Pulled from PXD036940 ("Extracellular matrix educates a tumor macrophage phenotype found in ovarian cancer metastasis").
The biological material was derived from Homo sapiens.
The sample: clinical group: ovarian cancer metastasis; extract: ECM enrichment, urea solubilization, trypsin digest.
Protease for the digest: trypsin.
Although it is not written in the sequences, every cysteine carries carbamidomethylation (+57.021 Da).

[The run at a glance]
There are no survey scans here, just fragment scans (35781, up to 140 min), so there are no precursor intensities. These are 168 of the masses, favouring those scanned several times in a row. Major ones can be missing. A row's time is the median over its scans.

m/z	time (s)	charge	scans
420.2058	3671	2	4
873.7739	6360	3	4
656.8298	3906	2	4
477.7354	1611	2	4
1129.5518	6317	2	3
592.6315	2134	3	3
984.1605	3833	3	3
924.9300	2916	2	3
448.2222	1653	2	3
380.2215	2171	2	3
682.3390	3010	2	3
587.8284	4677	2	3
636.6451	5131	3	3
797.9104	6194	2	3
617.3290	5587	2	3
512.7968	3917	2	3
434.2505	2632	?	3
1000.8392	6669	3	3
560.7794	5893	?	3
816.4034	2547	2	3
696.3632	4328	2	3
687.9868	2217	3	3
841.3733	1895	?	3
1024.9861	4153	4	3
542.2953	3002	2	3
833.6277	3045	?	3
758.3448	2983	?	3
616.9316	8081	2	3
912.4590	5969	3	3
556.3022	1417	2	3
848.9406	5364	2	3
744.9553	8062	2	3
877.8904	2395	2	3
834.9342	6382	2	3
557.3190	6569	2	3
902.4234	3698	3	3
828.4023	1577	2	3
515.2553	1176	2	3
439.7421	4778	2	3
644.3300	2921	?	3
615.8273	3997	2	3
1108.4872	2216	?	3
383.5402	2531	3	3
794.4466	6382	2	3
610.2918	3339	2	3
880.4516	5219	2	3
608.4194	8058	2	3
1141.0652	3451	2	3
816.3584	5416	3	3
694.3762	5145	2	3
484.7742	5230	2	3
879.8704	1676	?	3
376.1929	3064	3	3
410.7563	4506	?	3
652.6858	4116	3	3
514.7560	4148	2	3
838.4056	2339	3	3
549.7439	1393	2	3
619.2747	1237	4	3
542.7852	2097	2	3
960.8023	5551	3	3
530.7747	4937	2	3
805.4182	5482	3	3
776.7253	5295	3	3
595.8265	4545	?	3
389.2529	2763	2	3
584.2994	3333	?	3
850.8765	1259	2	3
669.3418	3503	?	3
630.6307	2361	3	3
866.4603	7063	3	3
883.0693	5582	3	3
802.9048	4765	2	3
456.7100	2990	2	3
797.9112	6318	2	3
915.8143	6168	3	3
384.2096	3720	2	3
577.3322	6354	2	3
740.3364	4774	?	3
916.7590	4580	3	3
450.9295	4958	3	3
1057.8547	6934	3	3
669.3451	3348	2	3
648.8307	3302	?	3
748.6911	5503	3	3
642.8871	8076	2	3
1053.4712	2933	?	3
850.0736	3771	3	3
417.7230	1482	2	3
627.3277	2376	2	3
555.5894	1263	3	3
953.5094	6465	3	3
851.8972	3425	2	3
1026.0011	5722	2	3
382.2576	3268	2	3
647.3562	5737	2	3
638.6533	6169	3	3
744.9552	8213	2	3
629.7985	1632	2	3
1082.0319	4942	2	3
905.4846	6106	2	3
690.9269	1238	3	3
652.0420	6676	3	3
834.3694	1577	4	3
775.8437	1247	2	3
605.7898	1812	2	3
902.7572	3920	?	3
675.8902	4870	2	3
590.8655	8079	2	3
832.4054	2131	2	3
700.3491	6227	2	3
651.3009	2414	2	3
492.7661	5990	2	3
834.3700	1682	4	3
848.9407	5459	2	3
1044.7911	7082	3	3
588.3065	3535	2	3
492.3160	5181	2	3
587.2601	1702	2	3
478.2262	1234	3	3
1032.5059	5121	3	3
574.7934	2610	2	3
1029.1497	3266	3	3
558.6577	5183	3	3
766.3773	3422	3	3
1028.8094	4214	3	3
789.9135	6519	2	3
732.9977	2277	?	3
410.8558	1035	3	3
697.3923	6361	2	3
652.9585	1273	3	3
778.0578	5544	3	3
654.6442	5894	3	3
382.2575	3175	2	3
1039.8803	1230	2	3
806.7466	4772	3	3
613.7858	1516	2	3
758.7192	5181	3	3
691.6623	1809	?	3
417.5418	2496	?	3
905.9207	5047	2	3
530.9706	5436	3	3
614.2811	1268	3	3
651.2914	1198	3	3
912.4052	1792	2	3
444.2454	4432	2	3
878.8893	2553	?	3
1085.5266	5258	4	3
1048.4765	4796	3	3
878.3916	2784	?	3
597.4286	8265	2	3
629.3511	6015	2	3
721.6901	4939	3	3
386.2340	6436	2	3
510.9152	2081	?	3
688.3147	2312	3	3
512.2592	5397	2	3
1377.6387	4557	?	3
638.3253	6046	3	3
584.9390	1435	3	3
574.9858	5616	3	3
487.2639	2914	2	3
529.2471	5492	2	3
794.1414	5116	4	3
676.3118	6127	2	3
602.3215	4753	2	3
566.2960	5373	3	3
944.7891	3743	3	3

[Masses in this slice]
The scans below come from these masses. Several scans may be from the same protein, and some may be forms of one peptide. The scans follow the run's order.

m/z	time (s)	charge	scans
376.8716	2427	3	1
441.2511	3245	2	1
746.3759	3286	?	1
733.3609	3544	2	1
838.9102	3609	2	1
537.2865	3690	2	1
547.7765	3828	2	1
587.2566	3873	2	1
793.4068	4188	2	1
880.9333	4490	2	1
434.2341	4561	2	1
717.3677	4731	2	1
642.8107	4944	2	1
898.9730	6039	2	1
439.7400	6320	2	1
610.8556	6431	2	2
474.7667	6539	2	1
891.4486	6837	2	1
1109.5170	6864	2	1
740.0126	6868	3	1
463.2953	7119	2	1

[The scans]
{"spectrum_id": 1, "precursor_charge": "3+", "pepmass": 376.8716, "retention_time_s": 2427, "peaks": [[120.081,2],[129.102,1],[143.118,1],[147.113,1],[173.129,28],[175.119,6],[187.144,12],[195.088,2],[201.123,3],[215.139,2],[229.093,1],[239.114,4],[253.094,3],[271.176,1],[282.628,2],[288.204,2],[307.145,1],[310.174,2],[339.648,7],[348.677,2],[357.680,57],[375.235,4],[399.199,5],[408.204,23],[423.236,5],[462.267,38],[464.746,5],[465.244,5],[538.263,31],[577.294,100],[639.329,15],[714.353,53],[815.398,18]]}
Leading candidate: SILTHDSSIR, near certain
Protein: Fibrinogen gamma chain (FGG, P02679)
Assignments:
y1: 175.119
y2: 288.204
y3: 375.235
y4: 462.267
y5: 577.294
y6: 714.353
y6^2+: 357.680
y7: 815.398
y7^2+: 408.204
y8^2+: 464.746
b2: 201.123
y2-NH3: 271.176
y6-H2O^2+: 348.677
y7-H2O^2+: 399.199
a2: 173.129
LT-CO internal: 187.144
LT internal: 215.139
TH internal: 239.114
HD internal: 253.094
y8^2+ 13C: 465.244

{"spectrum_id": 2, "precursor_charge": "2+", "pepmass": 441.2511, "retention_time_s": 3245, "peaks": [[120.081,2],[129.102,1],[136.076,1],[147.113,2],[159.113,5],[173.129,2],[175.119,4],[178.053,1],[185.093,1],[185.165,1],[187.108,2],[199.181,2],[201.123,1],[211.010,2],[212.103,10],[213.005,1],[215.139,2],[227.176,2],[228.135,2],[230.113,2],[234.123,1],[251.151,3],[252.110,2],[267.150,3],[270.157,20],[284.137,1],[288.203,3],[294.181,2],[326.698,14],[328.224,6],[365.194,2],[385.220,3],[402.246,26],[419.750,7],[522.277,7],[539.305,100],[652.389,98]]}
Leading candidate: QTLHNLR, near certain
Protein: Kinesin-1 heavy chain (KIF5B, P33176) (or a close relative)
Assignments:
y1: 175.119
y2: 288.203
y3: 402.246
y4: 539.305
y4^2+: 270.157
y5: 652.389
y5^2+: 326.698
b2: 230.113
y3-NH3: 385.220
y4-NH3: 522.277
b2-H2O: 212.103
TL internal: 215.139
NL internal: 228.135
LH internal: 251.151
HN internal: 252.110
LHN internal: 365.194

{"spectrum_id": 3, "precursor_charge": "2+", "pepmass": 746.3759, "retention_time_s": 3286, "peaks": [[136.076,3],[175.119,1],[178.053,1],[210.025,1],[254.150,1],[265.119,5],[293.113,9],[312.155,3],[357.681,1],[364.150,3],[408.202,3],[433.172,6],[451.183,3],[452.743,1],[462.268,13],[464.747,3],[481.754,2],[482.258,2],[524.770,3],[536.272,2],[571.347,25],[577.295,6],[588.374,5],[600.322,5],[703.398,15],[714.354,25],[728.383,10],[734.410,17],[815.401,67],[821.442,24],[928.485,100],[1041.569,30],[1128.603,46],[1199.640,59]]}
Relative to scan 1, the neutral mass is about 363.14 Da heavier. Recurring here: scan 1's y1, y4, y5, y6, y6^2+, y7, y7^2+ and y8^2+.
Leading candidate: YEASILTHDSSIR, near certain
Protein: Fibrinogen gamma chain (FGG, P02679)
Assignments:
y1: 175.119
y4: 462.268
y5: 577.295
y6: 714.354
y6^2+: 357.681
y7: 815.401
y7^2+: 408.202
y8: 928.485
y8^2+: 464.747
y9: 1041.569
y10: 1128.603
y11: 1199.640
y11^2+: 600.322
b2: 293.113
b3: 364.150
b4: 451.183
b4-H2O: 433.172
a2: 265.119
Imm-Y: 136.076

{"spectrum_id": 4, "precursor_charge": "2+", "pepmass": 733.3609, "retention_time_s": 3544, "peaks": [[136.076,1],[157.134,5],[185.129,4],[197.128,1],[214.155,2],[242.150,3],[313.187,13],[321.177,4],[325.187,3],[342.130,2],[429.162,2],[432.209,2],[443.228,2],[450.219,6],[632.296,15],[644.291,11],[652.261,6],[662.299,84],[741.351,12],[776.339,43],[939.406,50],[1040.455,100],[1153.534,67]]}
Leading candidate: AIQLTYNPDESSK, near certain
Protein: Fibrinogen gamma chain (FGG, P02679)
Assignments:
y3: 321.177
y4: 450.219
y6: 662.299
y7: 776.339
y8: 939.406
y9: 1040.455
y10: 1153.534
b2: 185.129
b3: 313.187
y4-H2O: 432.209
y6-H2O: 644.291
y11-H2O^2+: 632.296
a2: 157.134
IQ-CO internal: 214.155
IQ internal: 242.150
PDE internal: 342.130
PDES internal: 429.162
Imm-Y: 136.076

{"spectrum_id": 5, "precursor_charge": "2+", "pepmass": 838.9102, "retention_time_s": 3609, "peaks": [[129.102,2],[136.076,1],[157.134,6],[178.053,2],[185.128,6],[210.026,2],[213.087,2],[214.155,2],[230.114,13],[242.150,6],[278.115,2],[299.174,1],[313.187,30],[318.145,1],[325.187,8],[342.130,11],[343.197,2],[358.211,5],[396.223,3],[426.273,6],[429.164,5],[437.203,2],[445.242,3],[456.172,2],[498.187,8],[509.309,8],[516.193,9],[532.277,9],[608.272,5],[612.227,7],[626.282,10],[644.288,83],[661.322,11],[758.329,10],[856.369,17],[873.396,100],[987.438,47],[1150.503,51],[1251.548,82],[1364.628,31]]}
Against scan 4, the neutral mass is about 211.10 Da heavier. Recurring here: scan 4's b2 and b3. Shifted by that mass: that scan's y3 to 532.277 (y5 here), y4 to 661.322 (y6 here), y6 to 873.396 (y8 here), y7 to 987.438 (y9 here), y8 to 1150.503 (y10 here).
Leading candidate: AIQLTYNPDESSKPN, near certain
Protein: Fibrinogen gamma chain (FGG, P02679)
Assignments:
y2: 230.114
y3: 358.211
y4: 445.242
y5: 532.277
y6: 661.322
y8: 873.396
y8^2+: 437.203
y9: 987.438
y10: 1150.503
y11: 1251.548
y11^2+: 626.282
y12: 1364.628
b2: 185.128
b3: 313.187
b4: 426.273
y2-NH3: 213.087
y6-NH3: 644.288
y7-H2O: 758.329
y8-NH3: 856.369
b5-H2O: 509.309
a2: 157.134
IQ-CO internal: 214.155
IQ internal: 242.150
YN internal: 278.115
QLT-H2O internal: 325.187
PDE internal: 342.130
QLT internal: 343.197
PDES internal: 429.164
NPDE internal: 456.172
PDESS internal: 516.193
Imm-Y: 136.076

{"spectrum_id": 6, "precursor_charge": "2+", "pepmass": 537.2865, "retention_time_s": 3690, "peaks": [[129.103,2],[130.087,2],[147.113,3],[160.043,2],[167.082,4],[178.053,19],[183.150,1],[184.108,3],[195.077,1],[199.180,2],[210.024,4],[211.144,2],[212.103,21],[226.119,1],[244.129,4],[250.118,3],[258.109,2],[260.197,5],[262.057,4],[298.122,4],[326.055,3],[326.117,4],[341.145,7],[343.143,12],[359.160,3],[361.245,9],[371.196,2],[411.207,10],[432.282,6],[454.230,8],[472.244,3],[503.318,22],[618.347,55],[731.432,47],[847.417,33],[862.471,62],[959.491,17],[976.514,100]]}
Leading candidate: PNMIDAATLK, near certain
Protein: Fibrinogen gamma chain (FGG, P02679)
Assignments:
y1: 147.113
y2: 260.197
y3: 361.245
y4: 432.282
y5: 503.318
y6: 618.347
y7: 731.432
y8: 862.471
y9: 976.514
b2: 212.103
b3: 343.143
y1-H2O: 129.103
y1-NH3: 130.087
y9-NH3: 959.491
b2-NH3: 195.077
b3-NH3: 326.117
a2: 184.108
AAT-H2O internal: 226.119
AAT internal: 244.129
DAA internal: 258.109

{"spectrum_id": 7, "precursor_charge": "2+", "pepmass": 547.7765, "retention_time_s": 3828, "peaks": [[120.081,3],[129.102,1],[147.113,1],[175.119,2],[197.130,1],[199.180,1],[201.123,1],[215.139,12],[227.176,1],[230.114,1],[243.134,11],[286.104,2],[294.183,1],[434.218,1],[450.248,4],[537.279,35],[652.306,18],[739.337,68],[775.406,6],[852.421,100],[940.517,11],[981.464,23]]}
Leading candidate: LELSDSGAFR, near certain
Protein: Adipocyte plasma membrane-associated protein (APMAP, Q9HDC9)
Assignments:
y1: 175.119
y4: 450.248
y5: 537.279
y6: 652.306
y7: 739.337
y8: 852.421
y9: 981.464
b2: 243.134
a2: 215.139
LS internal: 201.123
Imm-F: 120.081

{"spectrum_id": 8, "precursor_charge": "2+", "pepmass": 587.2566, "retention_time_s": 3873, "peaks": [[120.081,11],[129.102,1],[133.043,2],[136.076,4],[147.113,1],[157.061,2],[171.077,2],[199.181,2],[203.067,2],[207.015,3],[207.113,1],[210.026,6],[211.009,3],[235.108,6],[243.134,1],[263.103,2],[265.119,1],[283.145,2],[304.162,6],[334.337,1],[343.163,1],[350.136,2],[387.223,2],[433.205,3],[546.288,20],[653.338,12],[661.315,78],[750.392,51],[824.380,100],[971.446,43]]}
Leading candidate: SDFYDIEER, near certain
Protein: Myosin light chain kinase, smooth muscle (MYLK, Q15746)
Assignments:
y2: 304.162
y3: 433.205
y4: 546.288
y5: 661.315
y6: 824.380
y7: 971.446
b2: 203.067
b3: 350.136
DF-CO internal: 235.108
IE internal: 243.134
DF internal: 263.103
Imm-F: 120.081
Imm-Y: 136.076

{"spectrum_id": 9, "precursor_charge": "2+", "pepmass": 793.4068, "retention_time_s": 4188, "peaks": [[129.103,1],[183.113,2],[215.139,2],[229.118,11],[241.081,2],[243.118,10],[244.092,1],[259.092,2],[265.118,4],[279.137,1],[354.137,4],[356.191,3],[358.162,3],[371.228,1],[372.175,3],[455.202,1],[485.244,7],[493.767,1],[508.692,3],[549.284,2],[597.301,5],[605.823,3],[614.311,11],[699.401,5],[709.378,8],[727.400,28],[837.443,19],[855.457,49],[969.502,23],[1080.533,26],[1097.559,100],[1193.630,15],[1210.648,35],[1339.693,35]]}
Leading candidate: KLEDQLQGGQLEEV, near certain
Protein: NADH dehydrogenase [ubiquinone] 1 alpha subcomplex subunit 5 (NDUFA5, Q16718)
Assignments:
b3: 371.228
b5: 614.311
b6: 727.400
b7: 855.457
b9: 969.502
b10: 1097.559
b10^2+: 549.284
b11: 1210.648
b11^2+: 605.823
b12: 1339.693
y2-H2O: 229.118
y3-H2O: 358.162
b7-H2O: 837.443
b10-NH3: 1080.533
b11-NH3: 1193.630
a6: 699.401
EE-H2O internal: 241.081
DQ internal: 244.092
EE internal: 259.092
LQGG internal: 356.191
LEE internal: 372.175

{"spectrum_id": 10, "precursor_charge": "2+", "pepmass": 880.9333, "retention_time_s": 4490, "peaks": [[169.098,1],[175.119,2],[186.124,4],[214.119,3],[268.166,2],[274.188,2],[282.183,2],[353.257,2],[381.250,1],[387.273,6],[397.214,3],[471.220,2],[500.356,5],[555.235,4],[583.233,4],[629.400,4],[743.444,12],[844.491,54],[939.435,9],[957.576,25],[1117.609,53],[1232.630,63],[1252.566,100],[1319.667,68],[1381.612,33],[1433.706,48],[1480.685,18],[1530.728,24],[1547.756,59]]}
Leading candidate: NVNNSDCITNEILVR, near certain
Protein: Leiomodin-1 (LMOD1, P29536)
Assignments:
y1: 175.119
y2: 274.188
y3: 387.273
y4: 500.356
y5: 629.400
y6: 743.444
y7: 844.491
y8: 957.576
y9: 1117.609
y10: 1232.630
y11: 1319.667
y12: 1433.706
y13: 1547.756
b2: 214.119
y13-NH3: 1530.728
a2: 186.124

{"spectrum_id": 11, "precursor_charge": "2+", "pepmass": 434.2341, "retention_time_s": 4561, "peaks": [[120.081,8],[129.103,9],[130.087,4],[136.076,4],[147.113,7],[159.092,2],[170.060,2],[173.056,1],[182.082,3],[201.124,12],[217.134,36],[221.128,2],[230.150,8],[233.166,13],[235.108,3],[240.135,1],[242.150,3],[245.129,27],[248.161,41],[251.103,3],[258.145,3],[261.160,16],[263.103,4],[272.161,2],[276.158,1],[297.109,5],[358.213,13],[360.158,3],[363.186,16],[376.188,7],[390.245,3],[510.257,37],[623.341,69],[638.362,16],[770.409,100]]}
Leading candidate: PFLFDTK, very likely
Assignments:
y1: 147.113
y2: 248.161
y3: 363.186
y4: 510.257
y5: 623.341
y6: 770.409
b2: 245.129
b3: 358.213
y1-H2O: 129.103
y1-NH3: 130.087
y2-H2O: 230.150
a2: 217.134
FL-CO internal: 233.166
FD-CO internal: 235.108
FL internal: 261.160
FD internal: 263.103
LFD internal: 376.188
Imm-F: 120.081

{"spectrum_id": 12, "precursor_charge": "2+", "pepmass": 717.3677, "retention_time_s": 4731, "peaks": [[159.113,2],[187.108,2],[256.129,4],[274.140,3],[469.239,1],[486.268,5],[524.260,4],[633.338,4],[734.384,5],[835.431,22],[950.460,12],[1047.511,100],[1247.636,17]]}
Leading candidate: SVSLPDTTFPVDR, near certain
Protein: Olfactomedin-4 (OLFM4, Q6UX06)
Assignments:
y4: 486.268
y5: 633.338
y6: 734.384
y7: 835.431
y8: 950.460
y9: 1047.511
y9^2+: 524.260
y11: 1247.636
b2: 187.108
b3: 274.140
y4-NH3: 469.239
b3-H2O: 256.129
a2: 159.113

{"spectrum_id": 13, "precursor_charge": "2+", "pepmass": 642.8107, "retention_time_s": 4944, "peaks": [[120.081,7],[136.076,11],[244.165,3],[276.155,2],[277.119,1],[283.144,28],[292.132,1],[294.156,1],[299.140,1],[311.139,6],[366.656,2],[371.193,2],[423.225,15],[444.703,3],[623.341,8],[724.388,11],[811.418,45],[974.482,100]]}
Leading candidate: FYYSTSIFEK, near certain
Protein: Solute carrier family 2, facilitated glucose transporter member 1 (SLC2A1, P11166)
Assignments:
y2: 276.155
y3: 423.225
y5: 623.341
y6: 724.388
y7: 811.418
y8: 974.482
b2: 311.139
a2: 283.144
FE internal: 277.119
Imm-F: 120.081
Imm-Y: 136.076

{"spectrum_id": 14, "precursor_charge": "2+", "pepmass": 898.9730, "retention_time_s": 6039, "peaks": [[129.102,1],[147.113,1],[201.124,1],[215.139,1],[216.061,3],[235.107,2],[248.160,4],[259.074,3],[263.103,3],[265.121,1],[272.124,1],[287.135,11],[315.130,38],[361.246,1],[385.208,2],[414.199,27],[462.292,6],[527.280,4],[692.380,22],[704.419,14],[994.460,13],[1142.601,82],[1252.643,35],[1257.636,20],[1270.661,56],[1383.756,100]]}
Leading candidate: (carb)-GDVVLQSDHVIETLTK, very likely
Protein: Unconventional myosin-Ic (MYO1C, O00159)
Assignments:
y1: 147.113
y2: 248.160
y3: 361.246
y4: 462.292
y6: 704.419
y10: 1142.601
y11: 1270.661
y12: 1383.756
y12^2+: 692.380
b2: 216.061
b3: 315.130
b4: 414.199
b5: 527.280
b9: 994.460
y1-H2O: 129.102
y11-H2O: 1252.643
a3: 287.135
TL internal: 215.139

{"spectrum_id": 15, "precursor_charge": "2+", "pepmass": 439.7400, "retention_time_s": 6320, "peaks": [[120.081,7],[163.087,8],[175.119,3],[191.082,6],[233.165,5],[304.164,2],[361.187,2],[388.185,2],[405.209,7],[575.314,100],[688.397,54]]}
Leading candidate: (carb)-FLGLTER, very likely
Protein: Epoxide hydrolase 1 (EPHX1, P07099)
Assignments:
y1: 175.119
y3: 405.209
y6: 688.397
b1: 191.082
b2: 304.164
b3: 361.187
b5: 575.314
y3-NH3: 388.185
a1: 163.087
Imm-F: 120.081

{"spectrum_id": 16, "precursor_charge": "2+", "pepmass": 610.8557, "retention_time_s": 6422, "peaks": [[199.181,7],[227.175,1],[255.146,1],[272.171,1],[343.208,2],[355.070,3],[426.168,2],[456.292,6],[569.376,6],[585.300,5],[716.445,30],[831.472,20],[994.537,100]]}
Leading candidate: LIYDFILAPR, near certain
Protein: Aquaporin-1 (AQP1, P29972)
Assignments:
y2: 272.171
y3: 343.208
y4: 456.292
y5: 569.376
y6: 716.445
y7: 831.472
y8: 994.537
b2: 227.175
y2-NH3: 255.146
a2: 199.181
YDF internal: 426.168

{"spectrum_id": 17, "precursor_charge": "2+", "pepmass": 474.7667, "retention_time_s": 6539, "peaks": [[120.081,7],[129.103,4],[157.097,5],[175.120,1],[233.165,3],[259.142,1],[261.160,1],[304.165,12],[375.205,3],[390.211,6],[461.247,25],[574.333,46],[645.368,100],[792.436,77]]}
Leading candidate: (carb)-LFALANTR, very likely
Protein: Leiomodin-1 (LMOD1, P29536)
Assignments:
y1: 175.120
y3: 390.211
y4: 461.247
y5: 574.333
y6: 645.368
y7: 792.436
b1: 157.097
b2: 304.165
b3: 375.205
y2-NH3: 259.142
a1: 129.103
Imm-F: 120.081

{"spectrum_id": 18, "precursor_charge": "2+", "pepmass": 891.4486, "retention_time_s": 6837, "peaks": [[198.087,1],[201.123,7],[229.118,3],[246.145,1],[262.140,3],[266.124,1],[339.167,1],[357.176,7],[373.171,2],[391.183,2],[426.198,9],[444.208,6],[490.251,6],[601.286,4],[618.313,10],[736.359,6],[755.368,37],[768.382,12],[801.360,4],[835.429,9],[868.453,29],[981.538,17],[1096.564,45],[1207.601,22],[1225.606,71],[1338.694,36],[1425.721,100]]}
Leading candidate: DLQSLEDILHQVEN(deam)K, near certain
Protein: Fibrinogen gamma chain (FGG, P02679)
Assignments:
y2: 262.140
y3: 391.183
y4: 490.251
y5: 618.313
y6: 755.368
y7: 868.453
y8: 981.538
y9: 1096.564
y10: 1225.606
y11: 1338.694
y12: 1425.721
b2: 229.118
b3: 357.176
b4: 444.208
b7: 801.360
y3-H2O: 373.171
y5-NH3: 601.286
y10-H2O: 1207.601
y13-H2O^2+: 768.382
b3-H2O: 339.167
b4-H2O: 426.198
a2: 201.123
HQ internal: 266.124

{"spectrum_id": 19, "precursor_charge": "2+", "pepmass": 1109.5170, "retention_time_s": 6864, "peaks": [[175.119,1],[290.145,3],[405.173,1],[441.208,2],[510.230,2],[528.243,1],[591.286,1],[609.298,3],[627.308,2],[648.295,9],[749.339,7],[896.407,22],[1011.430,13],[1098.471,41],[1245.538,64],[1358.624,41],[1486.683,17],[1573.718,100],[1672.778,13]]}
Leading candidate: SLGSGGSVSQLFSN(deam)FTGSVDDR, near certain
Protein: Olfactomedin-4 (OLFM4, Q6UX06)
Assignments:
y1: 175.119
y2: 290.145
y3: 405.173
y6: 648.295
y7: 749.339
y8: 896.407
y9: 1011.430
y10: 1098.471
y11: 1245.538
y12: 1358.624
y13: 1486.683
y14: 1573.718
y15: 1672.778
b6-H2O: 441.208
b7-H2O: 528.243
b8-H2O: 627.308

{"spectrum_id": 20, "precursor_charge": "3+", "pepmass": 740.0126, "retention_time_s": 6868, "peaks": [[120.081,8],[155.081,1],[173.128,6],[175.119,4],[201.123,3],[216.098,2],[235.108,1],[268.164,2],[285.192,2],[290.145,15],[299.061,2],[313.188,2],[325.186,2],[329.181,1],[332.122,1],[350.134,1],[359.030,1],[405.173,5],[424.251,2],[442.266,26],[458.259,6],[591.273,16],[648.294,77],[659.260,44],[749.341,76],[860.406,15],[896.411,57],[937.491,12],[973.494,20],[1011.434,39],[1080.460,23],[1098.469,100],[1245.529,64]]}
Same neutral mass as scan 19, at another charge and at about the same time. Recurring here: scan 19's y2, y3, y6, y7, y8, y9, y10 and y11.
Leading candidate: SLGSGGSVSQLFSN(deam)FTGSVDDR, near certain
Protein: Olfactomedin-4 (OLFM4, Q6UX06)
Assignments:
y1: 175.119
y2: 290.145
y3: 405.173
y5: 591.273
y6: 648.294
y7: 749.341
y8: 896.411
y9: 1011.434
y10: 1098.469
y11: 1245.529
b2: 201.123
b10: 860.406
b11: 973.494
y10-H2O: 1080.460
a2: 173.128
SQ internal: 216.098
FS internal: 235.108
SQL internal: 329.181
FSN(deam)-H2O internal: 332.122
FSN(deam) internal: 350.134
Imm-F: 120.081

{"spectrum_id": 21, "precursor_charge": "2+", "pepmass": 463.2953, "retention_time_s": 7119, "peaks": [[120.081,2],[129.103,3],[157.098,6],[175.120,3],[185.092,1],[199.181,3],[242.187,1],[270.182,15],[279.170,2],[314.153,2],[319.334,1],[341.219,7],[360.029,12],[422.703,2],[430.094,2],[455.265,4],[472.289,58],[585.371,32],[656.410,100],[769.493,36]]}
Leading candidate: (carb)-IIAPLVTR, toss-up; (carb)-IIALPVTR, toss-up
The peaks leave doubt about the order of one residue pair.
Protein: Procollagen-lysine,2-oxoglutarate 5-dioxygenase 2 (PLOD2, O00469), if the peptide is right
Assignments (top candidate):
y1: 175.120
y5: 585.371
y6: 656.410
y7: 769.493
b1: 157.098
b2: 270.182
b3: 341.219
a1: 129.103
a2: 242.187

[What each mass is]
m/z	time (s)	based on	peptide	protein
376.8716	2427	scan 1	SILTHDSSIR	FGG
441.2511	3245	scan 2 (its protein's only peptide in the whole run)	QTLHNLR	KIF5B (or a close relative) (rests on one peptide)
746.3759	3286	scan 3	YEASILTHDSSIR	FGG
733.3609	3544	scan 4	AIQLTYNPDESSK	FGG
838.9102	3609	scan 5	AIQLTYNPDESSKPN	FGG
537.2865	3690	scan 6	PNMIDAATLK	FGG
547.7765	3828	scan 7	LELSDSGAFR	APMAP
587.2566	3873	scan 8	SDFYDIEER	MYLK
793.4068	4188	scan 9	KLEDQLQGGQLEEV	NDUFA5
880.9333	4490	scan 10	NVNNSDCITNEILVR	LMOD1
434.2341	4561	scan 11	PFLFDTK	-
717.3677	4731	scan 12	SVSLPDTTFPVDR	OLFM4
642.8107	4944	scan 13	FYYSTSIFEK	SLC2A1
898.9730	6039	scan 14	(carb)-GDVVLQSDHVIETLTK	MYO1C
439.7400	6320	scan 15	(carb)-FLGLTER	EPHX1
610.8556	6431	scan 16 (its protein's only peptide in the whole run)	LIYDFILAPR	AQP1 (rests on one peptide)
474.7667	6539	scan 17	(carb)-LFALANTR	LMOD1
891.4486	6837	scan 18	DLQSLEDILHQVEN(deam)K	FGG
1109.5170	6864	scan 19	SLGSGGSVSQLFSN(deam)FTGSVDDR	OLFM4
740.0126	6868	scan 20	SLGSGGSVSQLFSN(deam)FTGSVDDR	OLFM4
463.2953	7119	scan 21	(carb)-IIAPLVTR (only a guess)	PLOD2, if the peptide is right

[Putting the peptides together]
- Scans 1, 3, 4, 5, 6 and 18: 6 peptides of Fibrinogen gamma chain (FGG, P02679). These scans cover residues 65-79, 89-111 and 122-134 of its 453 residues.
- Scans 10 and 17: 2 peptides of Leiomodin-1 (LMOD1, P29536). These scans cover residues 336-350 and 363-370 of its 600 residues.
- Scans 12, 19 and 20: 2 peptides of Olfactomedin-4 (OLFM4, Q6UX06). These scans cover residues 59-80 and 86-98 of its 510 residues.